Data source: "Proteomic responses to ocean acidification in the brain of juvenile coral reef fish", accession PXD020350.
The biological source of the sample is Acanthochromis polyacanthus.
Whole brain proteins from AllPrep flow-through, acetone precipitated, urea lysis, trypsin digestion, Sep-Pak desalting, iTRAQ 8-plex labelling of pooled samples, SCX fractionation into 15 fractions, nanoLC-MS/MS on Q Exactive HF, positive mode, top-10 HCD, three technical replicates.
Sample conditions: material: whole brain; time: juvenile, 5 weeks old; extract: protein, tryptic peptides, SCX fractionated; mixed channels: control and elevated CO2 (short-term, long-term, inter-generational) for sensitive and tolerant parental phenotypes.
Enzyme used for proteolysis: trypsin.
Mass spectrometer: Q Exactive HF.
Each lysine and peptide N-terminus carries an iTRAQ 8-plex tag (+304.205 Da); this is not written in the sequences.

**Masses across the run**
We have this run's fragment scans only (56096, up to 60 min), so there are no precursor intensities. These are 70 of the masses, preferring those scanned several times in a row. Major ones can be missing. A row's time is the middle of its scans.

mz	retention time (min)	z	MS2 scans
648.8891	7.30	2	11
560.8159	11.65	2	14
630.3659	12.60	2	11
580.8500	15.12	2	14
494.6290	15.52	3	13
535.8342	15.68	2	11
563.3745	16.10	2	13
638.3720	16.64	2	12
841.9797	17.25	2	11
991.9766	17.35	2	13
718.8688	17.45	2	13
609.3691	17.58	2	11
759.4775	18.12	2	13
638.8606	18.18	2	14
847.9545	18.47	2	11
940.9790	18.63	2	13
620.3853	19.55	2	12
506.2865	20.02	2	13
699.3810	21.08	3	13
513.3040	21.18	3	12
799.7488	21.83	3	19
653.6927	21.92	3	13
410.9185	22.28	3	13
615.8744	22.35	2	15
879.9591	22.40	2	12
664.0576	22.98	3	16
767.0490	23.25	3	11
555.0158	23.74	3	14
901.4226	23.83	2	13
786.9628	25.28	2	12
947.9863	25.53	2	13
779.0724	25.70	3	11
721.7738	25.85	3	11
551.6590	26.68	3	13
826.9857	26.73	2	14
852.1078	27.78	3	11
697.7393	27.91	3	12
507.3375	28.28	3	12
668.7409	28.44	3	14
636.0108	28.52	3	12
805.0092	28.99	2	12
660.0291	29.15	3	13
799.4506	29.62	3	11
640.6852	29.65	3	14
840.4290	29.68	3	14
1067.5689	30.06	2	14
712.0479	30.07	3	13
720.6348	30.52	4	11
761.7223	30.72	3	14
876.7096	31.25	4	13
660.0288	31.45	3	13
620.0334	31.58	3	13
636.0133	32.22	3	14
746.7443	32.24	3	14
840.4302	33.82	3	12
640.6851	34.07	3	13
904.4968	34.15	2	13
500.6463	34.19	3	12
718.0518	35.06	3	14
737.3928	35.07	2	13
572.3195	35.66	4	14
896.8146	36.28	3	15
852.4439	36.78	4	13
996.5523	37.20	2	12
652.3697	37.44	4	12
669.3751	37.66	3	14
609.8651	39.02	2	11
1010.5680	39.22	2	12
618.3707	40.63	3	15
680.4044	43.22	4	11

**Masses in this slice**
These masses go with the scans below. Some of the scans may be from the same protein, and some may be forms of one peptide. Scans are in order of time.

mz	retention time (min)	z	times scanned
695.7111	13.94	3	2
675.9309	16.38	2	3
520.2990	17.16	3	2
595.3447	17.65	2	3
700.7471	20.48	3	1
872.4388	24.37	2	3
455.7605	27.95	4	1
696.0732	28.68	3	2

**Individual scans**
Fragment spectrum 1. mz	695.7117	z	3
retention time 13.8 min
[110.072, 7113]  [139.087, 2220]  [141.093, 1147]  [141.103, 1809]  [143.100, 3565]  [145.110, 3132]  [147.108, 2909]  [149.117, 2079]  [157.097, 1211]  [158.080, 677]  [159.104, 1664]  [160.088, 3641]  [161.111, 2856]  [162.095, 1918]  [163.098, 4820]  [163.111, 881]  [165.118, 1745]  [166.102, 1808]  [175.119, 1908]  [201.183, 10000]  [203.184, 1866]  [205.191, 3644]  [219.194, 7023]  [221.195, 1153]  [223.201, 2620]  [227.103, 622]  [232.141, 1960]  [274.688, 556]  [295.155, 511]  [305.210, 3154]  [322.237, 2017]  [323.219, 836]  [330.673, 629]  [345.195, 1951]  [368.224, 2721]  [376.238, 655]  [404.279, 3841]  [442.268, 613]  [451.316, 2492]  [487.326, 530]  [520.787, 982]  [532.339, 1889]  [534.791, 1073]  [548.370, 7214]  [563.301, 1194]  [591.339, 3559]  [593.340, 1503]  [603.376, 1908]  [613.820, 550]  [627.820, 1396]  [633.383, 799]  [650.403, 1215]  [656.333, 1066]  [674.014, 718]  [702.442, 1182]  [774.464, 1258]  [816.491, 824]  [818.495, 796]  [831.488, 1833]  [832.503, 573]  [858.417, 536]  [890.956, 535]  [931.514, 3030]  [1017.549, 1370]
What it could be:
  VQAVNDHGEGPEPK (very high, 99%)
Interpreted peaks:
[110.072, 7113] [imm H]  [139.087, 2220] [unassigned]  [141.093, 1147] [unassigned]  [141.103, 1809] [unassigned]  [143.100, 3565] [unassigned]  [145.110, 3132] [unassigned]  [147.108, 2909] [unassigned]  [149.117, 2079] [unassigned]  [157.097, 1211] [unassigned]  [158.080, 677] [unassigned]  [159.104, 1664] [unassigned]  [160.088, 3641] [unassigned]  [161.111, 2856] [unassigned]  [162.095, 1918] [unassigned]  [163.098, 4820] [unassigned]  [163.111, 881] [unassigned]  [165.118, 1745] [unassigned]  [166.102, 1808] [unassigned]  [175.119, 1908] [unassigned]  [201.183, 10000] [unassigned]  [203.184, 1866] [unassigned]  [205.191, 3644] [unassigned]  [219.194, 7023] [unassigned]  [221.195, 1153] [unassigned]  [223.201, 2620] [unassigned]  [227.103, 622] [unassigned]  [232.141, 1960] [unassigned]  [274.688, 556] [y2++]  [295.155, 511] [unassigned]  [305.210, 3154] [tag ion]  [322.237, 2017] [unassigned]  [323.219, 836] [unassigned]  [330.673, 629] [unassigned]  [345.195, 1951] [unassigned]  [368.224, 2721] [unassigned]  [376.238, 655] [unassigned]  [404.279, 3841] [b1+]  [442.268, 613] [unassigned]  [451.316, 2492] [y1+]  [487.326, 530] [unassigned]  [520.787, 982] [unassigned]  [532.339, 1889] [b2+]  [534.791, 1073] [b7++]  [548.370, 7214] [y2+]  [563.301, 1194] [b8++]  [591.339, 3559] [unassigned]  [593.340, 1503] [unassigned]  [603.376, 1908] [b3+]  [613.820, 550] [unassigned]  [627.820, 1396] [b9++]  [633.383, 799] [unassigned]  [650.403, 1215] [unassigned]  [656.333, 1066] [b10++]  [674.014, 718] [unassigned]  [702.442, 1182] [b4+]  [774.464, 1258] [y4+]  [816.491, 824] [b5+]  [818.495, 796] [unassigned]  [831.488, 1833] [y5+]  [832.503, 573] [unassigned]  [858.417, 536] [unassigned]  [890.956, 535] [unassigned]  [931.514, 3030] [b6+]  [1017.549, 1370] [y7+]

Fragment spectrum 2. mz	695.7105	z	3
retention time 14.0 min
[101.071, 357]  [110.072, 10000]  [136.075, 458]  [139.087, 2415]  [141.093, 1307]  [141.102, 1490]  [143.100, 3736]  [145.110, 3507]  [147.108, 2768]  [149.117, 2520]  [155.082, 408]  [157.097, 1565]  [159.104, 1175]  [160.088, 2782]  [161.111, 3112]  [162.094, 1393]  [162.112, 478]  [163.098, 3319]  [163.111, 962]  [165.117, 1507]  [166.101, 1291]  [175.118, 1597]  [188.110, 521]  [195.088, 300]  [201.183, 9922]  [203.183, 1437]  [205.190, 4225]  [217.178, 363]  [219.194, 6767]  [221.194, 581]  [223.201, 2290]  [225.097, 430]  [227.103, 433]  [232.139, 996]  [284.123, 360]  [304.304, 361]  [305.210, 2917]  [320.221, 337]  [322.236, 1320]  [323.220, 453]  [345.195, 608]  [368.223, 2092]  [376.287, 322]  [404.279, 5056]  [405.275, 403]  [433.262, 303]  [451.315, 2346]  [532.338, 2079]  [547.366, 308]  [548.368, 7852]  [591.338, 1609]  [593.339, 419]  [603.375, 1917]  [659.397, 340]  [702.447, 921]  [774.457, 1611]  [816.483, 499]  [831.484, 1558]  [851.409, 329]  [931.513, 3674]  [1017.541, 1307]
Same precursor as scan 1 and at about the same time. The peaks in common include that scan's b4+, b5+, b6+, y1+, y2+, y4+, y5+ and y7+.
What it could be:
  VQAVNDHGEGPEPK (very high, 99%)
Interpreted peaks:
[101.071, 357] [imm Q]  [110.072, 10000] [imm H]  [136.075, 458] [unassigned]  [139.087, 2415] [unassigned]  [141.093, 1307] [unassigned]  [141.102, 1490] [unassigned]  [143.100, 3736] [unassigned]  [145.110, 3507] [unassigned]  [147.108, 2768] [unassigned]  [149.117, 2520] [unassigned]  [155.082, 408] [unassigned]  [157.097, 1565] [unassigned]  [159.104, 1175] [unassigned]  [160.088, 2782] [unassigned]  [161.111, 3112] [unassigned]  [162.094, 1393] [unassigned]  [162.112, 478] [unassigned]  [163.098, 3319] [unassigned]  [163.111, 962] [unassigned]  [165.117, 1507] [unassigned]  [166.101, 1291] [unassigned]  [175.118, 1597] [unassigned]  [188.110, 521] [unassigned]  [195.088, 300] [unassigned]  [201.183, 9922] [unassigned]  [203.183, 1437] [unassigned]  [205.190, 4225] [unassigned]  [217.178, 363] [unassigned]  [219.194, 6767] [unassigned]  [221.194, 581] [unassigned]  [223.201, 2290] [unassigned]  [225.097, 430] [unassigned]  [227.103, 433] [unassigned]  [232.139, 996] [unassigned]  [284.123, 360] [int EGP]  [304.304, 361] [unassigned]  [305.210, 2917] [tag ion]  [320.221, 337] [unassigned]  [322.236, 1320] [unassigned]  [323.220, 453] [unassigned]  [345.195, 608] [unassigned]  [368.223, 2092] [unassigned]  [376.287, 322] [a1+]  [404.279, 5056] [b1+]  [405.275, 403] [unassigned]  [433.262, 303] [unassigned]  [451.315, 2346] [y1+]  [532.338, 2079] [b2+]  [547.366, 308] [unassigned]  [548.368, 7852] [y2+]  [591.338, 1609] [unassigned]  [593.339, 419] [unassigned]  [603.375, 1917] [b3+]  [659.397, 340] [y3-H2O+]  [702.447, 921] [b4+]  [774.457, 1611] [y4+]  [816.483, 499] [b5+]  [831.484, 1558] [y5+]  [851.409, 329] [unassigned]  [931.513, 3674] [b6+]  [1017.541, 1307] [y7+]

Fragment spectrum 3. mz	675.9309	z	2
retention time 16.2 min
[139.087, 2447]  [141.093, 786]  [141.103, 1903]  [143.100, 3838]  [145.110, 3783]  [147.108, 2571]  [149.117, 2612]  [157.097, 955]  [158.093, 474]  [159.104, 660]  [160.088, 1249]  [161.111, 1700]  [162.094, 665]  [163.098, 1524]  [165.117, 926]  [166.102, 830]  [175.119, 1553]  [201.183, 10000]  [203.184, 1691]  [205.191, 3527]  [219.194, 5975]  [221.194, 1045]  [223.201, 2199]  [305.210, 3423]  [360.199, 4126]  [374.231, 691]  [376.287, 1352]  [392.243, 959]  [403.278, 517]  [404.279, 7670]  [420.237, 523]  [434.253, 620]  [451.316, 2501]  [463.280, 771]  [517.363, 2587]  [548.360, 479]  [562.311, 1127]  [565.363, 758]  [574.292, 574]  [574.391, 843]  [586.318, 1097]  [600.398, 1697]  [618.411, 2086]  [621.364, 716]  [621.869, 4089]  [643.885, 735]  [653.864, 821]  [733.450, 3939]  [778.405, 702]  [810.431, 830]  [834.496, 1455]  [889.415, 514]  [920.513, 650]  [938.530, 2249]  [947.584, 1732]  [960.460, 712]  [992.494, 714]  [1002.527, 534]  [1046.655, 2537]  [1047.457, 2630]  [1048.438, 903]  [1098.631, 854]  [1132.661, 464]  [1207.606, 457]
What it could be:
  VLTPANK (very high, 99%)
Interpreted peaks:
[139.087, 2447] [unassigned]  [141.093, 786] [unassigned]  [141.103, 1903] [unassigned]  [143.100, 3838] [unassigned]  [145.110, 3783] [unassigned]  [147.108, 2571] [unassigned]  [149.117, 2612] [unassigned]  [157.097, 955] [unassigned]  [158.093, 474] [unassigned]  [159.104, 660] [unassigned]  [160.088, 1249] [unassigned]  [161.111, 1700] [unassigned]  [162.094, 665] [unassigned]  [163.098, 1524] [unassigned]  [165.117, 926] [unassigned]  [166.102, 830] [unassigned]  [175.119, 1553] [unassigned]  [201.183, 10000] [unassigned]  [203.184, 1691] [unassigned]  [205.191, 3527] [unassigned]  [219.194, 5975] [unassigned]  [221.194, 1045] [unassigned]  [223.201, 2199] [unassigned]  [305.210, 3423] [tag ion]  [360.199, 4126] [unassigned]  [374.231, 691] [unassigned]  [376.287, 1352] [a1+]  [392.243, 959] [unassigned]  [403.278, 517] [unassigned]  [404.279, 7670] [b1+]  [420.237, 523] [unassigned]  [434.253, 620] [unassigned]  [451.316, 2501] [y1+]  [463.280, 771] [unassigned]  [517.363, 2587] [b2+]  [548.360, 479] [unassigned]  [562.311, 1127] [unassigned]  [565.363, 758] [y2+]  [574.292, 574] [unassigned]  [574.391, 843] [unassigned]  [586.318, 1097] [unassigned]  [600.398, 1697] [b3-H2O+]  [618.411, 2086] [b3+]  [621.364, 716] [unassigned]  [621.869, 4089] [unassigned]  [643.885, 735] [unassigned]  [653.864, 821] [unassigned]  [733.450, 3939] [y4+]  [778.405, 702] [unassigned]  [810.431, 830] [unassigned]  [834.496, 1455] [y5+]  [889.415, 514] [unassigned]  [920.513, 650] [unassigned]  [938.530, 2249] [unassigned]  [947.584, 1732] [y6+]  [960.460, 712] [unassigned]  [992.494, 714] [unassigned]  [1002.527, 534] [unassigned]  [1046.655, 2537] [unassigned]  [1047.457, 2630] [unassigned]  [1048.438, 903] [unassigned]  [1098.631, 854] [unassigned]  [1132.661, 464] [unassigned]  [1207.606, 457] [unassigned]

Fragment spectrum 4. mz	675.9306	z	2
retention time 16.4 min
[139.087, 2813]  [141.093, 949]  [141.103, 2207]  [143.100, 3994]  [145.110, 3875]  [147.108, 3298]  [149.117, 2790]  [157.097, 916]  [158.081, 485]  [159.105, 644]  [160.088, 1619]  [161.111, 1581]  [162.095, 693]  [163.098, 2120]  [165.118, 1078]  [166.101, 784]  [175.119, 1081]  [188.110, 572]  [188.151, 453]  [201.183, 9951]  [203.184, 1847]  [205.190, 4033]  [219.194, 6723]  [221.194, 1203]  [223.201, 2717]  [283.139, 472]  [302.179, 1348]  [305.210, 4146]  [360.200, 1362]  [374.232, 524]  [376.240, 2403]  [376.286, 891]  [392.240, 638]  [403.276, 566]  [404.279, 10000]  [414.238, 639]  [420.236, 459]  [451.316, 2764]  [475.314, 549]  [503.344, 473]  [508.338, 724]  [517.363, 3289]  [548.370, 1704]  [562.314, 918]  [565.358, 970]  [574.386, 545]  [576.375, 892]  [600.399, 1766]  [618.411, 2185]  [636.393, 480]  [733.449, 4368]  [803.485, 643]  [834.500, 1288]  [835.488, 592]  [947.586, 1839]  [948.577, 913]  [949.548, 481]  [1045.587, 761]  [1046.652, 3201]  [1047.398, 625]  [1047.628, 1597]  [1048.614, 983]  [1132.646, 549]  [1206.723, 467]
Same precursor as scan 3 and at about the same time. Shared peaks include scan 3's b1+, b2+, b3+, y1+, y2+, y4+, y5+ and y6+.
What it could be:
  VLTPANK (very high, 99%)
Interpreted peaks:
[139.087, 2813] [unassigned]  [141.093, 949] [unassigned]  [141.103, 2207] [unassigned]  [143.100, 3994] [unassigned]  [145.110, 3875] [unassigned]  [147.108, 3298] [unassigned]  [149.117, 2790] [unassigned]  [157.097, 916] [unassigned]  [158.081, 485] [unassigned]  [159.105, 644] [unassigned]  [160.088, 1619] [unassigned]  [161.111, 1581] [unassigned]  [162.095, 693] [unassigned]  [163.098, 2120] [unassigned]  [165.118, 1078] [unassigned]  [166.101, 784] [unassigned]  [175.119, 1081] [unassigned]  [188.110, 572] [unassigned]  [188.151, 453] [unassigned]  [201.183, 9951] [unassigned]  [203.184, 1847] [unassigned]  [205.190, 4033] [unassigned]  [219.194, 6723] [unassigned]  [221.194, 1203] [unassigned]  [223.201, 2717] [unassigned]  [283.139, 472] [int PAN]  [302.179, 1348] [unassigned]  [305.210, 4146] [tag ion]  [360.200, 1362] [unassigned]  [374.232, 524] [unassigned]  [376.240, 2403] [unassigned]  [376.286, 891] [a1+]  [392.240, 638] [unassigned]  [403.276, 566] [unassigned]  [404.279, 10000] [b1+]  [414.238, 639] [unassigned]  [420.236, 459] [unassigned]  [451.316, 2764] [y1+]  [475.314, 549] [unassigned]  [503.344, 473] [unassigned]  [508.338, 724] [unassigned]  [517.363, 3289] [b2+]  [548.370, 1704] [unassigned]  [562.314, 918] [unassigned]  [565.358, 970] [y2+]  [574.386, 545] [unassigned]  [576.375, 892] [unassigned]  [600.399, 1766] [b3-H2O+]  [618.411, 2185] [b3+]  [636.393, 480] [y3+]  [733.449, 4368] [y4+]  [803.485, 643] [unassigned]  [834.500, 1288] [y5+]  [835.488, 592] [unassigned]  [947.586, 1839] [y6+]  [948.577, 913] [unassigned]  [949.548, 481] [unassigned]  [1045.587, 761] [unassigned]  [1046.652, 3201] [unassigned]  [1047.398, 625] [unassigned]  [1047.628, 1597] [unassigned]  [1048.614, 983] [unassigned]  [1132.646, 549] [unassigned]  [1206.723, 467] [unassigned]

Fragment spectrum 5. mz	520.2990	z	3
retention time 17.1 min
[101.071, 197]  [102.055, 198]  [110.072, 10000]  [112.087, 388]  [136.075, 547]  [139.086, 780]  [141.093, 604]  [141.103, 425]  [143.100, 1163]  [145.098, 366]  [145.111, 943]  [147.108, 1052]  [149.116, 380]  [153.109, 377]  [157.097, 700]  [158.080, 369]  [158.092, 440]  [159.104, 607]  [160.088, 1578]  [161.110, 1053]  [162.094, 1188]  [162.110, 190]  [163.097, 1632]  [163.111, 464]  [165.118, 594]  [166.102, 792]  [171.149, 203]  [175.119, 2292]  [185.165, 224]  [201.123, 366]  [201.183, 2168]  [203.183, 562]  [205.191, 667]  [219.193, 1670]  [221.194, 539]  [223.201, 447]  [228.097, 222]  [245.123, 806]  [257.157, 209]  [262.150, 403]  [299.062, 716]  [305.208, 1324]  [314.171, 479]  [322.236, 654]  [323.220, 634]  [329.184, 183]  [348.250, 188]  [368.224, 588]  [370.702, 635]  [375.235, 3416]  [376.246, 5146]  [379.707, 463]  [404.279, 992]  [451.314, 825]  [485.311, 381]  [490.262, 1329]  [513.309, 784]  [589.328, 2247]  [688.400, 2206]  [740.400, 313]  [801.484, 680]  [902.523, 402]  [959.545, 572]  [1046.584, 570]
What it could be:
  AHSGTLVVDISR (very high, 99%)
Interpreted peaks:
[101.071, 197] [unassigned]  [102.055, 198] [unassigned]  [110.072, 10000] [imm H]  [112.087, 388] [imm R-NH3]  [136.075, 547] [unassigned]  [139.086, 780] [unassigned]  [141.093, 604] [unassigned]  [141.103, 425] [unassigned]  [143.100, 1163] [unassigned]  [145.098, 366] [unassigned]  [145.111, 943] [unassigned]  [147.108, 1052] [unassigned]  [149.116, 380] [unassigned]  [153.109, 377] [unassigned]  [157.097, 700] [unassigned]  [158.080, 369] [unassigned]  [158.092, 440] [y1-NH3+]  [159.104, 607] [unassigned]  [160.088, 1578] [unassigned]  [161.110, 1053] [unassigned]  [162.094, 1188] [unassigned]  [162.110, 190] [unassigned]  [163.097, 1632] [unassigned]  [163.111, 464] [unassigned]  [165.118, 594] [unassigned]  [166.102, 792] [unassigned]  [171.149, 203] [unassigned]  [175.119, 2292] [y1+]  [185.165, 224] [unassigned]  [201.123, 366] [int IS]  [201.183, 2168] [unassigned]  [203.183, 562] [unassigned]  [205.191, 667] [unassigned]  [219.193, 1670] [unassigned]  [221.194, 539] [unassigned]  [223.201, 447] [unassigned]  [228.097, 222] [unassigned]  [245.123, 806] [y2-NH3+]  [257.157, 209] [b2++]  [262.150, 403] [y2+]  [299.062, 716] [unassigned]  [305.208, 1324] [unassigned]  [314.171, 479] [int VVD]  [322.236, 654] [unassigned]  [323.220, 634] [unassigned]  [329.184, 183] [b4++]  [348.250, 188] [a1+]  [368.224, 588] [unassigned]  [370.702, 635] [b5-H2O++]  [375.235, 3416] [y3+]  [376.246, 5146] [b1+]  [379.707, 463] [b5++]  [404.279, 992] [unassigned]  [451.314, 825] [unassigned]  [485.311, 381] [a2+]  [490.262, 1329] [y4+]  [513.309, 784] [b2+]  [589.328, 2247] [y5+]  [688.400, 2206] [y6+]  [740.400, 313] [b5-H2O+]  [801.484, 680] [y7+]  [902.523, 402] [y8+]  [959.545, 572] [y9+]  [1046.584, 570] [y10+]

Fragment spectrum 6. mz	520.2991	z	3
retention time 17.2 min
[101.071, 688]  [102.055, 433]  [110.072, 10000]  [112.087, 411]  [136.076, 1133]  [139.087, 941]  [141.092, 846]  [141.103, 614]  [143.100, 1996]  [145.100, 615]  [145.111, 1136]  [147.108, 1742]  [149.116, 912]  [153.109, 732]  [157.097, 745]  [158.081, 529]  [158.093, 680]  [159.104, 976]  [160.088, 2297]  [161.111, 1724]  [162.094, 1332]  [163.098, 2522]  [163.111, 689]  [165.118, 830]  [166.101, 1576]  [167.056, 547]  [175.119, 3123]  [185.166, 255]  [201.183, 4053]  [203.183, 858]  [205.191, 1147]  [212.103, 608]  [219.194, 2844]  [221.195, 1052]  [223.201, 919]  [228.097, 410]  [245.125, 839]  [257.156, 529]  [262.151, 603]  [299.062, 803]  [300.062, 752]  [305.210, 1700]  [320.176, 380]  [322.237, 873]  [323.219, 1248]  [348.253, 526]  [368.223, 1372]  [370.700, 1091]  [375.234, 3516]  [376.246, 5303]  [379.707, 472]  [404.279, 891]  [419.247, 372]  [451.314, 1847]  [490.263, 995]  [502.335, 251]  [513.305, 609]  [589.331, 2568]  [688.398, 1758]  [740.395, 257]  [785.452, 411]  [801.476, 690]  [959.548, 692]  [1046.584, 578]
The same precursor as scan 5 and at about the same time. Recurring here: scan 5's y2+, y3+, y4+, y5+, y6+, y7+, y9+ and y10+.
What it could be:
  AHSGTLVVDISR (very high, 99%)
Interpreted peaks:
[101.071, 688] [unassigned]  [102.055, 433] [unassigned]  [110.072, 10000] [imm H]  [112.087, 411] [imm R-NH3]  [136.076, 1133] [unassigned]  [139.087, 941] [unassigned]  [141.092, 846] [unassigned]  [141.103, 614] [unassigned]  [143.100, 1996] [unassigned]  [145.100, 615] [unassigned]  [145.111, 1136] [unassigned]  [147.108, 1742] [unassigned]  [149.116, 912] [unassigned]  [153.109, 732] [unassigned]  [157.097, 745] [unassigned]  [158.081, 529] [unassigned]  [158.093, 680] [y1-NH3+]  [159.104, 976] [unassigned]  [160.088, 2297] [unassigned]  [161.111, 1724] [unassigned]  [162.094, 1332] [unassigned]  [163.098, 2522] [unassigned]  [163.111, 689] [unassigned]  [165.118, 830] [unassigned]  [166.101, 1576] [unassigned]  [167.056, 547] [unassigned]  [175.119, 3123] [y1+]  [185.166, 255] [unassigned]  [201.183, 4053] [unassigned]  [203.183, 858] [unassigned]  [205.191, 1147] [unassigned]  [212.103, 608] [unassigned]  [219.194, 2844] [unassigned]  [221.195, 1052] [unassigned]  [223.201, 919] [unassigned]  [228.097, 410] [unassigned]  [245.125, 839] [y2-NH3+]  [257.156, 529] [b2++]  [262.151, 603] [y2+]  [299.062, 803] [unassigned]  [300.062, 752] [unassigned]  [305.210, 1700] [tag ion]  [320.176, 380] [b4-H2O++]  [322.237, 873] [unassigned]  [323.219, 1248] [unassigned]  [348.253, 526] [a1+]  [368.223, 1372] [unassigned]  [370.700, 1091] [b5-H2O++]  [375.234, 3516] [y3+]  [376.246, 5303] [b1+]  [379.707, 472] [b5++]  [404.279, 891] [unassigned]  [419.247, 372] [unassigned]  [451.314, 1847] [unassigned]  [490.263, 995] [y4+]  [502.335, 251] [unassigned]  [513.305, 609] [b2+]  [589.331, 2568] [y5+]  [688.398, 1758] [y6+]  [740.395, 257] [b5-H2O+]  [785.452, 411] [unassigned]  [801.476, 690] [y7+]  [959.548, 692] [y9+]  [1046.584, 578] [y10+]

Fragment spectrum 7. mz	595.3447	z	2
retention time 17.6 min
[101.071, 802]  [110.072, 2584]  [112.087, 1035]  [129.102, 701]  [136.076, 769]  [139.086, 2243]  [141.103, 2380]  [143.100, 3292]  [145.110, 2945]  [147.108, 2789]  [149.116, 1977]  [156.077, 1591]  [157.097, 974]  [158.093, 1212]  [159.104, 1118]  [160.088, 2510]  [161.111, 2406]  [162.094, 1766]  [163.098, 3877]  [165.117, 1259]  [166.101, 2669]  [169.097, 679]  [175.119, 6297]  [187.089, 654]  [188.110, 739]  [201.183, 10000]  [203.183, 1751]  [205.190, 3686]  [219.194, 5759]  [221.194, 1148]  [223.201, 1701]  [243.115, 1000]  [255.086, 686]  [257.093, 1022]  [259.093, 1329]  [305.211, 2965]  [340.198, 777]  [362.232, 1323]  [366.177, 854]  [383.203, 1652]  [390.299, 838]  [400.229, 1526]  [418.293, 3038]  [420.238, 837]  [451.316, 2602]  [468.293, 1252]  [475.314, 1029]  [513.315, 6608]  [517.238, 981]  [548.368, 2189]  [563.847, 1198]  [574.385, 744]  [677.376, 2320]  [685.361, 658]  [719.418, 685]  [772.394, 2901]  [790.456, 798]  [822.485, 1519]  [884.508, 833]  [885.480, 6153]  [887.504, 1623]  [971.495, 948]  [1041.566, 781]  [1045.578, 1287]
What it could be:
  ISGDLPAGR (very high, 99%)
Interpreted peaks:
[101.071, 802] [unassigned]  [110.072, 2584] [unassigned]  [112.087, 1035] [imm R-NH3]  [129.102, 701] [unassigned]  [136.076, 769] [unassigned]  [139.086, 2243] [unassigned]  [141.103, 2380] [unassigned]  [143.100, 3292] [unassigned]  [145.110, 2945] [unassigned]  [147.108, 2789] [unassigned]  [149.116, 1977] [unassigned]  [156.077, 1591] [unassigned]  [157.097, 974] [unassigned]  [158.093, 1212] [y1-NH3+]  [159.104, 1118] [unassigned]  [160.088, 2510] [unassigned]  [161.111, 2406] [unassigned]  [162.094, 1766] [unassigned]  [163.098, 3877] [unassigned]  [165.117, 1259] [unassigned]  [166.101, 2669] [unassigned]  [169.097, 679] [unassigned]  [175.119, 6297] [y1+]  [187.089, 654] [unassigned]  [188.110, 739] [unassigned]  [201.183, 10000] [unassigned]  [203.183, 1751] [unassigned]  [205.190, 3686] [unassigned]  [219.194, 5759] [unassigned]  [221.194, 1148] [unassigned]  [223.201, 1701] [unassigned]  [243.115, 1000] [unassigned]  [255.086, 686] [unassigned]  [257.093, 1022] [unassigned]  [259.093, 1329] [unassigned]  [305.211, 2965] [tag ion]  [340.198, 777] [unassigned]  [362.232, 1323] [unassigned]  [366.177, 854] [unassigned]  [383.203, 1652] [y4-NH3+]  [390.299, 838] [a1+]  [400.229, 1526] [y4+]  [418.293, 3038] [b1+]  [420.238, 837] [unassigned]  [451.316, 2602] [unassigned]  [468.293, 1252] [unassigned]  [475.314, 1029] [unassigned]  [513.315, 6608] [y5+]  [517.238, 981] [unassigned]  [548.368, 2189] [unassigned]  [563.847, 1198] [unassigned]  [574.385, 744] [unassigned]  [677.376, 2320] [b4+]  [685.361, 658] [y7+]  [719.418, 685] [unassigned]  [772.394, 2901] [y8+]  [790.456, 798] [b5+]  [822.485, 1519] [unassigned]  [884.508, 833] [unassigned]  [885.480, 6153] [unassigned]  [887.504, 1623] [b6+]  [971.495, 948] [unassigned]  [1041.566, 781] [unassigned]  [1045.578, 1287] [unassigned]

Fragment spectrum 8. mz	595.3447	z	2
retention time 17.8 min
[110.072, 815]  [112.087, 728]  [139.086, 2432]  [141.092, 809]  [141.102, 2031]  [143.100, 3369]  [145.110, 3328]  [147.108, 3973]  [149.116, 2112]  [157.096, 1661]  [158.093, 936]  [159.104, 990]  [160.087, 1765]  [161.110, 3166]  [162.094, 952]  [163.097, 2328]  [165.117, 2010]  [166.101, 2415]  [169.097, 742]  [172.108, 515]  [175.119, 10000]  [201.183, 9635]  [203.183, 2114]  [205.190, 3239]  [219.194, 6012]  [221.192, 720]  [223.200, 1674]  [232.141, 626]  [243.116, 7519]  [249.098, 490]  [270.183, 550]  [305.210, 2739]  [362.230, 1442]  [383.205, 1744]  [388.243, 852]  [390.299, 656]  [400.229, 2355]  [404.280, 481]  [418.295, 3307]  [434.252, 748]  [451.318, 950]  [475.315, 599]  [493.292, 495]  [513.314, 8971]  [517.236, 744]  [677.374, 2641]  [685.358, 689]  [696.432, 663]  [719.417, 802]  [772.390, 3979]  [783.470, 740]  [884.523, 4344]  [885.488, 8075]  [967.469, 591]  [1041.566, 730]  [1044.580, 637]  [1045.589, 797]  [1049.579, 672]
The same precursor as scan 7 and at about the same time. Shared peaks include that scan's b1+, b4+, y1+, y4+, y5+, y7+ and y8+.
What it could be:
  ISGDLPAGR (very high, 99%)
Interpreted peaks:
[110.072, 815] [unassigned]  [112.087, 728] [imm R-NH3]  [139.086, 2432] [unassigned]  [141.092, 809] [unassigned]  [141.102, 2031] [unassigned]  [143.100, 3369] [unassigned]  [145.110, 3328] [unassigned]  [147.108, 3973] [unassigned]  [149.116, 2112] [unassigned]  [157.096, 1661] [unassigned]  [158.093, 936] [y1-NH3+]  [159.104, 990] [unassigned]  [160.087, 1765] [unassigned]  [161.110, 3166] [unassigned]  [162.094, 952] [unassigned]  [163.097, 2328] [unassigned]  [165.117, 2010] [unassigned]  [166.101, 2415] [unassigned]  [169.097, 742] [unassigned]  [172.108, 515] [unassigned]  [175.119, 10000] [y1+]  [201.183, 9635] [unassigned]  [203.183, 2114] [unassigned]  [205.190, 3239] [unassigned]  [219.194, 6012] [unassigned]  [221.192, 720] [unassigned]  [223.200, 1674] [unassigned]  [232.141, 626] [y2+]  [243.116, 7519] [unassigned]  [249.098, 490] [unassigned]  [270.183, 550] [unassigned]  [305.210, 2739] [tag ion]  [362.230, 1442] [unassigned]  [383.205, 1744] [y4-NH3+]  [388.243, 852] [unassigned]  [390.299, 656] [a1+]  [400.229, 2355] [y4+]  [404.280, 481] [unassigned]  [418.295, 3307] [b1+]  [434.252, 748] [unassigned]  [451.318, 950] [unassigned]  [475.315, 599] [unassigned]  [493.292, 495] [unassigned]  [513.314, 8971] [y5+]  [517.236, 744] [unassigned]  [677.374, 2641] [b4+]  [685.358, 689] [y7+]  [696.432, 663] [unassigned]  [719.417, 802] [unassigned]  [772.390, 3979] [y8+]  [783.470, 740] [unassigned]  [884.523, 4344] [unassigned]  [885.488, 8075] [unassigned]  [967.469, 591] [unassigned]  [1041.566, 730] [unassigned]  [1044.580, 637] [unassigned]  [1045.589, 797] [unassigned]  [1049.579, 672] [unassigned]

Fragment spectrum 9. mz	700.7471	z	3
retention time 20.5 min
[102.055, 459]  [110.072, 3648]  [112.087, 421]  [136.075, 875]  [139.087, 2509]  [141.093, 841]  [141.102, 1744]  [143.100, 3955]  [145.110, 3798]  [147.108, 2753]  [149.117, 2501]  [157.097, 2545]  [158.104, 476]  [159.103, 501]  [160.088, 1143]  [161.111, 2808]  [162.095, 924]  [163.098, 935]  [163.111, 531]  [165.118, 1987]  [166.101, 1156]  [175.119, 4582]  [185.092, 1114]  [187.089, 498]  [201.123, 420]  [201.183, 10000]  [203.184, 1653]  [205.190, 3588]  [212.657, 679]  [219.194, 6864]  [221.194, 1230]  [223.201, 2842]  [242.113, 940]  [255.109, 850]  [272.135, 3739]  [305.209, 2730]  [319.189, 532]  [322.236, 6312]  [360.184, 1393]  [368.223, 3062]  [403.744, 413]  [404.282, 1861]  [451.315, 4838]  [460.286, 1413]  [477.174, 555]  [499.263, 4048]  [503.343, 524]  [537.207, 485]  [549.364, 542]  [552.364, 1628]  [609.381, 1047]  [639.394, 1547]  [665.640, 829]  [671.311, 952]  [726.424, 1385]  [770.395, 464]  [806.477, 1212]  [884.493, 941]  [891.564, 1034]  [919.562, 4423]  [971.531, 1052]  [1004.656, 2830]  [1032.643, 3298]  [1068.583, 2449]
What it could be:
  RPTFLIPSGTSSTK (very high, 99%)
Interpreted peaks:
[102.055, 459] [unassigned]  [110.072, 3648] [unassigned]  [112.087, 421] [imm R-NH3]  [136.075, 875] [unassigned]  [139.087, 2509] [unassigned]  [141.093, 841] [unassigned]  [141.102, 1744] [unassigned]  [143.100, 3955] [unassigned]  [145.110, 3798] [unassigned]  [147.108, 2753] [unassigned]  [149.117, 2501] [unassigned]  [157.097, 2545] [unassigned]  [158.104, 476] [unassigned]  [159.103, 501] [unassigned]  [160.088, 1143] [unassigned]  [161.111, 2808] [unassigned]  [162.095, 924] [unassigned]  [163.098, 935] [unassigned]  [163.111, 531] [unassigned]  [165.118, 1987] [unassigned]  [166.101, 1156] [unassigned]  [175.119, 4582] [unassigned]  [185.092, 1114] [unassigned]  [187.089, 498] [unassigned]  [201.123, 420] [unassigned]  [201.183, 10000] [unassigned]  [203.184, 1653] [unassigned]  [205.190, 3588] [unassigned]  [212.657, 679] [unassigned]  [219.194, 6864] [unassigned]  [221.194, 1230] [unassigned]  [223.201, 2842] [unassigned]  [242.113, 940] [unassigned]  [255.109, 850] [unassigned]  [272.135, 3739] [unassigned]  [305.209, 2730] [tag ion]  [319.189, 532] [unassigned]  [322.236, 6312] [unassigned]  [360.184, 1393] [unassigned]  [368.223, 3062] [unassigned]  [403.744, 413] [b4++]  [404.282, 1861] [unassigned]  [451.315, 4838] [y1+]  [460.286, 1413] [b5++]  [477.174, 555] [unassigned]  [499.263, 4048] [unassigned]  [503.343, 524] [unassigned]  [537.207, 485] [unassigned]  [549.364, 542] [unassigned]  [552.364, 1628] [y2+]  [609.381, 1047] [unassigned]  [639.394, 1547] [y3+]  [665.640, 829] [unassigned]  [671.311, 952] [unassigned]  [726.424, 1385] [y4+]  [770.395, 464] [unassigned]  [806.477, 1212] [b4+]  [884.493, 941] [y6+]  [891.564, 1034] [a5+]  [919.562, 4423] [b5+]  [971.531, 1052] [y7+]  [1004.656, 2830] [a6+]  [1032.643, 3298] [b6+]  [1068.583, 2449] [y8+]

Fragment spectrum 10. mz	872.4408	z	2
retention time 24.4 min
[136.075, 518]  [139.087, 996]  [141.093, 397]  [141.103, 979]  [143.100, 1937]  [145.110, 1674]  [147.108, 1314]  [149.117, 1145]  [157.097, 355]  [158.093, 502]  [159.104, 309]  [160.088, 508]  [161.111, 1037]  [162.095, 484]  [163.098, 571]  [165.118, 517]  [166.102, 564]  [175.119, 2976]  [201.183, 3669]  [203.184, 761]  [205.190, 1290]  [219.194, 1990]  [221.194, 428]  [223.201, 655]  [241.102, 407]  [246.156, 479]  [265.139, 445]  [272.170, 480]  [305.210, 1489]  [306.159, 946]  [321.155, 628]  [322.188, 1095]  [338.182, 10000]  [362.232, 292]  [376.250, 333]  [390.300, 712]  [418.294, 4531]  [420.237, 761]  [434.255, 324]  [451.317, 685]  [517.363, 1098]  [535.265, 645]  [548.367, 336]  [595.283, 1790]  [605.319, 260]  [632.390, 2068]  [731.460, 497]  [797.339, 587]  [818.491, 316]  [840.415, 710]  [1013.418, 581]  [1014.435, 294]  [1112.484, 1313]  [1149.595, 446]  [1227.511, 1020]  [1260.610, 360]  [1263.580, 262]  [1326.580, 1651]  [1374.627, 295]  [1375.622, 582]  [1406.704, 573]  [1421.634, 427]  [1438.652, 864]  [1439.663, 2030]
What it could be:
  IVDVSESDAADYR (very high, 99%)
Interpreted peaks:
[136.075, 518] [imm Y]  [139.087, 996] [unassigned]  [141.093, 397] [unassigned]  [141.103, 979] [unassigned]  [143.100, 1937] [unassigned]  [145.110, 1674] [unassigned]  [147.108, 1314] [unassigned]  [149.117, 1145] [unassigned]  [157.097, 355] [unassigned]  [158.093, 502] [y1-NH3+]  [159.104, 309] [unassigned]  [160.088, 508] [unassigned]  [161.111, 1037] [unassigned]  [162.095, 484] [unassigned]  [163.098, 571] [unassigned]  [165.118, 517] [unassigned]  [166.102, 564] [unassigned]  [175.119, 2976] [y1+]  [201.183, 3669] [unassigned]  [203.184, 761] [unassigned]  [205.190, 1290] [unassigned]  [219.194, 1990] [unassigned]  [221.194, 428] [unassigned]  [223.201, 655] [unassigned]  [241.102, 407] [unassigned]  [246.156, 479] [unassigned]  [265.139, 445] [unassigned]  [272.170, 480] [unassigned]  [305.210, 1489] [tag ion]  [306.159, 946] [unassigned]  [321.155, 628] [y2-NH3+]  [322.188, 1095] [unassigned]  [338.182, 10000] [y2+]  [362.232, 292] [unassigned]  [376.250, 333] [unassigned]  [390.300, 712] [a1+]  [418.294, 4531] [b1+]  [420.237, 761] [unassigned]  [434.255, 324] [unassigned]  [451.317, 685] [unassigned]  [517.363, 1098] [b2+]  [535.265, 645] [unassigned]  [548.367, 336] [unassigned]  [595.283, 1790] [y5+]  [605.319, 260] [unassigned]  [632.390, 2068] [b3+]  [731.460, 497] [b4+]  [797.339, 587] [y7+]  [818.491, 316] [b5+]  [840.415, 710] [unassigned]  [1013.418, 581] [y9+]  [1014.435, 294] [unassigned]  [1112.484, 1313] [y10+]  [1149.595, 446] [b8+]  [1227.511, 1020] [y11+]  [1260.610, 360] [unassigned]  [1263.580, 262] [unassigned]  [1326.580, 1651] [y12+]  [1374.627, 295] [unassigned]  [1375.622, 582] [unassigned]  [1406.704, 573] [b11+]  [1421.634, 427] [unassigned]  [1438.652, 864] [unassigned]  [1439.663, 2030] [unassigned]

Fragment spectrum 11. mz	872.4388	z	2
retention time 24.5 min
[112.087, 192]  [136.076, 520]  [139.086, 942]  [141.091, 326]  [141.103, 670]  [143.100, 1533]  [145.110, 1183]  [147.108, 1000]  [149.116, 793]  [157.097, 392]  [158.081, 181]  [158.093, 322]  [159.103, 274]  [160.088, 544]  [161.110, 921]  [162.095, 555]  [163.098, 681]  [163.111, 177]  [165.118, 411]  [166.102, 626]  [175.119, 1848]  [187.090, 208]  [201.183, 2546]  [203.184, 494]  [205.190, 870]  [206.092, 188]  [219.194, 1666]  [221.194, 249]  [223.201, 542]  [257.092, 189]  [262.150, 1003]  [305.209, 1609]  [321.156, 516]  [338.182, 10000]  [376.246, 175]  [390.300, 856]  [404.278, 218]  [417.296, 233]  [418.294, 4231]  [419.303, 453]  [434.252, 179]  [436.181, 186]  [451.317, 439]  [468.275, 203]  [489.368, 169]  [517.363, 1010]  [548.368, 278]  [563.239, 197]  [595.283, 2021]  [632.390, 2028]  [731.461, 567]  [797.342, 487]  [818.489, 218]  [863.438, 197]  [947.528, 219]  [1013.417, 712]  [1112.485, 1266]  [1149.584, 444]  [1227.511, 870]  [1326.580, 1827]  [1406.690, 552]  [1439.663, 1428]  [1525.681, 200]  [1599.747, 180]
Same precursor as scan 10 and at about the same time. Shared peaks include scan 10's y1+, y2+, y5+, y7+, y9+, y10+, y11+ and y12+.
What it could be:
  IVDVSESDAADYR (very high, 99%)
Interpreted peaks:
[112.087, 192] [imm R-NH3]  [136.076, 520] [imm Y]  [139.086, 942] [unassigned]  [141.091, 326] [unassigned]  [141.103, 670] [unassigned]  [143.100, 1533] [unassigned]  [145.110, 1183] [unassigned]  [147.108, 1000] [unassigned]  [149.116, 793] [unassigned]  [157.097, 392] [unassigned]  [158.081, 181] [unassigned]  [158.093, 322] [y1-NH3+]  [159.103, 274] [unassigned]  [160.088, 544] [unassigned]  [161.110, 921] [unassigned]  [162.095, 555] [unassigned]  [163.098, 681] [unassigned]  [163.111, 177] [unassigned]  [165.118, 411] [unassigned]  [166.102, 626] [unassigned]  [175.119, 1848] [y1+]  [187.090, 208] [unassigned]  [201.183, 2546] [unassigned]  [203.184, 494] [unassigned]  [205.190, 870] [unassigned]  [206.092, 188] [unassigned]  [219.194, 1666] [unassigned]  [221.194, 249] [unassigned]  [223.201, 542] [unassigned]  [257.092, 189] [unassigned]  [262.150, 1003] [unassigned]  [305.209, 1609] [unassigned]  [321.156, 516] [y2-NH3+]  [338.182, 10000] [y2+]  [376.246, 175] [unassigned]  [390.300, 856] [a1+]  [404.278, 218] [unassigned]  [417.296, 233] [unassigned]  [418.294, 4231] [b1+]  [419.303, 453] [unassigned]  [434.252, 179] [unassigned]  [436.181, 186] [y3-NH3+]  [451.317, 439] [unassigned]  [468.275, 203] [unassigned]  [489.368, 169] [a2+]  [517.363, 1010] [b2+]  [548.368, 278] [unassigned]  [563.239, 197] [unassigned]  [595.283, 2021] [y5+]  [632.390, 2028] [b3+]  [731.461, 567] [b4+]  [797.342, 487] [y7+]  [818.489, 218] [b5+]  [863.438, 197] [precursor-H2O++]  [947.528, 219] [b6+]  [1013.417, 712] [y9+]  [1112.485, 1266] [y10+]  [1149.584, 444] [b8+]  [1227.511, 870] [y11+]  [1326.580, 1827] [y12+]  [1406.690, 552] [b11+]  [1439.663, 1428] [unassigned]  [1525.681, 200] [unassigned]  [1599.747, 180] [unassigned]

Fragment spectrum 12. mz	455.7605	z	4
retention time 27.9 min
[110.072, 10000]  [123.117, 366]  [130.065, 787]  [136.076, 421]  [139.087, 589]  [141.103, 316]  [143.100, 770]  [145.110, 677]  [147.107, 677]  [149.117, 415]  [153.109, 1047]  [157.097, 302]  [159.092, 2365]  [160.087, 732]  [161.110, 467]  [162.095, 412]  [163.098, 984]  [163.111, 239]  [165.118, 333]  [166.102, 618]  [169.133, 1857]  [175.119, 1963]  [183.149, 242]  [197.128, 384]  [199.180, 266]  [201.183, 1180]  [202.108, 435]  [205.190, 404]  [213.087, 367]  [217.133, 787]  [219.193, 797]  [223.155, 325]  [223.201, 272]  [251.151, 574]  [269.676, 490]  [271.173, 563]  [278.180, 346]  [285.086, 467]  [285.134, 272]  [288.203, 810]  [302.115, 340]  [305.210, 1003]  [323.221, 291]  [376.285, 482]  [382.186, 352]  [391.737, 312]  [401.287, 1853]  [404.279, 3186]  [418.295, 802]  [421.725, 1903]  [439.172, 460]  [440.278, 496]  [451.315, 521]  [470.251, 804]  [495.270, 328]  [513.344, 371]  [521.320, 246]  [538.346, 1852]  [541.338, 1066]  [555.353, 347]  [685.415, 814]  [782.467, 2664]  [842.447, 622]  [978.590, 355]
What it could be:
  VHWDPVPFHLIR (very high, 99%)
Interpreted peaks:
[110.072, 10000] [imm H]  [123.117, 366] [unassigned]  [130.065, 787] [unassigned]  [136.076, 421] [unassigned]  [139.087, 589] [unassigned]  [141.103, 316] [unassigned]  [143.100, 770] [unassigned]  [145.110, 677] [unassigned]  [147.107, 677] [unassigned]  [149.117, 415] [unassigned]  [153.109, 1047] [unassigned]  [157.097, 302] [unassigned]  [159.092, 2365] [imm W]  [160.087, 732] [unassigned]  [161.110, 467] [unassigned]  [162.095, 412] [unassigned]  [163.098, 984] [unassigned]  [163.111, 239] [unassigned]  [165.118, 333] [unassigned]  [166.102, 618] [unassigned]  [169.133, 1857] [int PV-CO]  [175.119, 1963] [y1+]  [183.149, 242] [unassigned]  [197.128, 384] [int PV]  [199.180, 266] [unassigned]  [201.183, 1180] [unassigned]  [202.108, 435] [unassigned]  [205.190, 404] [unassigned]  [213.087, 367] [int DP]  [217.133, 787] [unassigned]  [219.193, 797] [unassigned]  [223.155, 325] [int HL-CO]  [223.201, 272] [unassigned]  [251.151, 574] [int HL]  [269.676, 490] [y4++]  [271.173, 563] [b2++]  [278.180, 346] [unassigned]  [285.086, 467] [unassigned]  [285.134, 272] [int FH]  [288.203, 810] [y2+]  [302.115, 340] [int WD]  [305.210, 1003] [tag ion]  [323.221, 291] [unassigned]  [376.285, 482] [a1+]  [382.186, 352] [int PFH]  [391.737, 312] [y6++]  [401.287, 1853] [y3+]  [404.279, 3186] [b1+]  [418.295, 802] [unassigned]  [421.725, 1903] [b4++]  [439.172, 460] [int HWD]  [440.278, 496] [unassigned]  [451.315, 521] [unassigned]  [470.251, 804] [b5++]  [495.270, 328] [int PFHL]  [513.344, 371] [a2+]  [521.320, 246] [y4-NH3+]  [538.346, 1852] [y4+]  [541.338, 1066] [b2+]  [555.353, 347] [unassigned]  [685.415, 814] [y5+]  [782.467, 2664] [y6+]  [842.447, 622] [b4+]  [978.590, 355] [y8+]

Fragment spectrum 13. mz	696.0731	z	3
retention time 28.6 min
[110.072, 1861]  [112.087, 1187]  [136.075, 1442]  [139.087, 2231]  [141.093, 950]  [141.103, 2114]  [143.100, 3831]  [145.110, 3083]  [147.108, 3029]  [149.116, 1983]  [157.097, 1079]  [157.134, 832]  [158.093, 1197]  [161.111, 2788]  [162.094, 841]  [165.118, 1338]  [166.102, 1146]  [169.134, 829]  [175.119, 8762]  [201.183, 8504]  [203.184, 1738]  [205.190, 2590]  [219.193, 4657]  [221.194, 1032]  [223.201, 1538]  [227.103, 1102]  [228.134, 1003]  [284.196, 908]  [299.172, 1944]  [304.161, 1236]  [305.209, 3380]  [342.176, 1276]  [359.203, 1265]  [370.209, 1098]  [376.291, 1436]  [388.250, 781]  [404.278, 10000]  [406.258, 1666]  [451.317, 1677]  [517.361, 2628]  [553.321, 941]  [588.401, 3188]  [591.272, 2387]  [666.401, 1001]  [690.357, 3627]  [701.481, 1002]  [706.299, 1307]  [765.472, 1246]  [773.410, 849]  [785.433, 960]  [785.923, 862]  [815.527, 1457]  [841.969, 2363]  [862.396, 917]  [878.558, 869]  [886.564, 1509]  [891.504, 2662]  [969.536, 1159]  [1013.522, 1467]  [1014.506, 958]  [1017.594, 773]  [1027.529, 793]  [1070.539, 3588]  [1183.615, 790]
What it could be:
  VLALNAIGPSRPSFPSR (very high, 99%)
Interpreted peaks:
[110.072, 1861] [unassigned]  [112.087, 1187] [imm R-NH3]  [136.075, 1442] [unassigned]  [139.087, 2231] [unassigned]  [141.093, 950] [unassigned]  [141.103, 2114] [unassigned]  [143.100, 3831] [unassigned]  [145.110, 3083] [unassigned]  [147.108, 3029] [unassigned]  [149.116, 1983] [unassigned]  [157.097, 1079] [unassigned]  [157.134, 832] [unassigned]  [158.093, 1197] [y1-NH3+]  [161.111, 2788] [unassigned]  [162.094, 841] [unassigned]  [165.118, 1338] [unassigned]  [166.102, 1146] [unassigned]  [169.134, 829] [unassigned]  [175.119, 8762] [y1+]  [201.183, 8504] [unassigned]  [203.184, 1738] [unassigned]  [205.190, 2590] [unassigned]  [219.193, 4657] [unassigned]  [221.194, 1032] [unassigned]  [223.201, 1538] [unassigned]  [227.103, 1102] [unassigned]  [228.134, 1003] [unassigned]  [284.196, 908] [unassigned]  [299.172, 1944] [int ALN]  [304.161, 1236] [unassigned]  [305.209, 3380] [tag ion]  [342.176, 1276] [y3-NH3+]  [359.203, 1265] [y3+]  [370.209, 1098] [int ALNA]  [376.291, 1436] [a1+]  [388.250, 781] [unassigned]  [404.278, 10000] [b1+]  [406.258, 1666] [unassigned]  [451.317, 1677] [unassigned]  [517.361, 2628] [b2+]  [553.321, 941] [unassigned]  [588.401, 3188] [b3+]  [591.272, 2387] [unassigned]  [666.401, 1001] [unassigned]  [690.357, 3627] [y6+]  [701.481, 1002] [b4+]  [706.299, 1307] [unassigned]  [765.472, 1246] [unassigned]  [773.410, 849] [unassigned]  [785.433, 960] [y15++]  [785.923, 862] [unassigned]  [815.527, 1457] [b5+]  [841.969, 2363] [y16++]  [862.396, 917] [unassigned]  [878.558, 869] [unassigned]  [886.564, 1509] [b6+]  [891.504, 2662] [unassigned]  [969.536, 1159] [unassigned]  [1013.522, 1467] [y9-NH3+]  [1014.506, 958] [unassigned]  [1017.594, 773] [unassigned]  [1027.529, 793] [unassigned]  [1070.539, 3588] [y10-NH3+]  [1183.615, 790] [y11-NH3+]

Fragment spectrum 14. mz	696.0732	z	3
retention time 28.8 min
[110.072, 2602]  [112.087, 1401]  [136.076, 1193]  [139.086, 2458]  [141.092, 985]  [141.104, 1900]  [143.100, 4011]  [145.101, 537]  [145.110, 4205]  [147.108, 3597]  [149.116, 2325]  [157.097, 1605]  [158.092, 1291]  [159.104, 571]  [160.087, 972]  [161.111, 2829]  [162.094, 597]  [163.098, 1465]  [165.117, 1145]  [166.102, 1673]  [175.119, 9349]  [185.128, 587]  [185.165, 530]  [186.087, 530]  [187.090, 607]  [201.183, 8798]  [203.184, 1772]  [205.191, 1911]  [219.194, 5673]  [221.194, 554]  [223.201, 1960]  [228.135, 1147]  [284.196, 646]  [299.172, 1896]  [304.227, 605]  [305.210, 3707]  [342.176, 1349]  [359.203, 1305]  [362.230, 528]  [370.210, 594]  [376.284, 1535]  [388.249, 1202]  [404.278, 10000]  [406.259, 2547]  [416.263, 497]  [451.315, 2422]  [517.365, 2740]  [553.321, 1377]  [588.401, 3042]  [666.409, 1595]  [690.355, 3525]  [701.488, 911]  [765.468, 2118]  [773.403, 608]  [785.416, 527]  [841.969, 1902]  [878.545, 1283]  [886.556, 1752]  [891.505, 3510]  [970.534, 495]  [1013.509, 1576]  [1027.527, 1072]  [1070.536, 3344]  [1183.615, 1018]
Same precursor as scan 13 and at about the same time. Shared peaks include scan 13's b3+, b4+, b6+, y1+, y3+, y6+, y15++ and y16++.
What it could be:
  VLALNAIGPSRPSFPSR (very high, 99%)
Interpreted peaks:
[110.072, 2602] [unassigned]  [112.087, 1401] [imm R-NH3]  [136.076, 1193] [unassigned]  [139.086, 2458] [unassigned]  [141.092, 985] [unassigned]  [141.104, 1900] [unassigned]  [143.100, 4011] [unassigned]  [145.101, 537] [unassigned]  [145.110, 4205] [unassigned]  [147.108, 3597] [unassigned]  [149.116, 2325] [unassigned]  [157.097, 1605] [unassigned]  [158.092, 1291] [y1-NH3+]  [159.104, 571] [unassigned]  [160.087, 972] [unassigned]  [161.111, 2829] [unassigned]  [162.094, 597] [unassigned]  [163.098, 1465] [unassigned]  [165.117, 1145] [unassigned]  [166.102, 1673] [unassigned]  [175.119, 9349] [y1+]  [185.128, 587] [unassigned]  [185.165, 530] [unassigned]  [186.087, 530] [unassigned]  [187.090, 607] [unassigned]  [201.183, 8798] [unassigned]  [203.184, 1772] [unassigned]  [205.191, 1911] [unassigned]  [219.194, 5673] [unassigned]  [221.194, 554] [unassigned]  [223.201, 1960] [unassigned]  [228.135, 1147] [unassigned]  [284.196, 646] [unassigned]  [299.172, 1896] [int ALN]  [304.227, 605] [unassigned]  [305.210, 3707] [tag ion]  [342.176, 1349] [y3-NH3+]  [359.203, 1305] [y3+]  [362.230, 528] [unassigned]  [370.210, 594] [int ALNA]  [376.284, 1535] [a1+]  [388.249, 1202] [unassigned]  [404.278, 10000] [b1+]  [406.259, 2547] [unassigned]  [416.263, 497] [unassigned]  [451.315, 2422] [unassigned]  [517.365, 2740] [b2+]  [553.321, 1377] [unassigned]  [588.401, 3042] [b3+]  [666.409, 1595] [unassigned]  [690.355, 3525] [y6+]  [701.488, 911] [b4+]  [765.468, 2118] [unassigned]  [773.403, 608] [unassigned]  [785.416, 527] [y15++]  [841.969, 1902] [y16++]  [878.545, 1283] [unassigned]  [886.556, 1752] [b6+]  [891.505, 3510] [unassigned]  [970.534, 495] [unassigned]  [1013.509, 1576] [y9-NH3+]  [1027.527, 1072] [unassigned]  [1070.536, 3344] [y10-NH3+]  [1183.615, 1018] [y11-NH3+]

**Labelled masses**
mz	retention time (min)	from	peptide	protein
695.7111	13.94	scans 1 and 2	VQAVNDHGEGPEPK	Neuronal cell adhesion molecule (A0A3Q1FCB3)
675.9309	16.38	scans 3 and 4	VLTPANK	Neuronal cell adhesion molecule (A0A3Q1FCB3)
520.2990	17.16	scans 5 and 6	AHSGTLVVDISR	Neuronal cell adhesion molecule (A0A3Q1FCB3)
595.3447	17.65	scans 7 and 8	ISGDLPAGR	Neuronal cell adhesion molecule (A0A3Q1FCB3)
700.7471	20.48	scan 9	RPTFLIPSGTSSTK	Neuronal cell adhesion molecule (A0A3Q1FCB3)
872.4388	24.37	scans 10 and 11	IVDVSESDAADYR	Neuronal cell adhesion molecule (A0A3Q1FCB3)
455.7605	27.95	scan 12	VHWDPVPFHLIR	Neuronal cell adhesion molecule (A0A3Q1FCB3)
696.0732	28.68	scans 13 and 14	VLALNAIGPSRPSFPSR	Neuronal cell adhesion molecule (A0A3Q1FCB3)

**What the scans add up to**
- Scans 1, 2, 3, 4, 5, 6, 7, 8, 9, 10, 11, 12, 13 and 14: 8 peptides of Neuronal cell adhesion molecule (A0A3Q1FCB3). These scans cover residues 85-96, 252-265, 292-300, 312-324, 442-448, 707-723, 807-820 and 850-861 of its 1299 residues.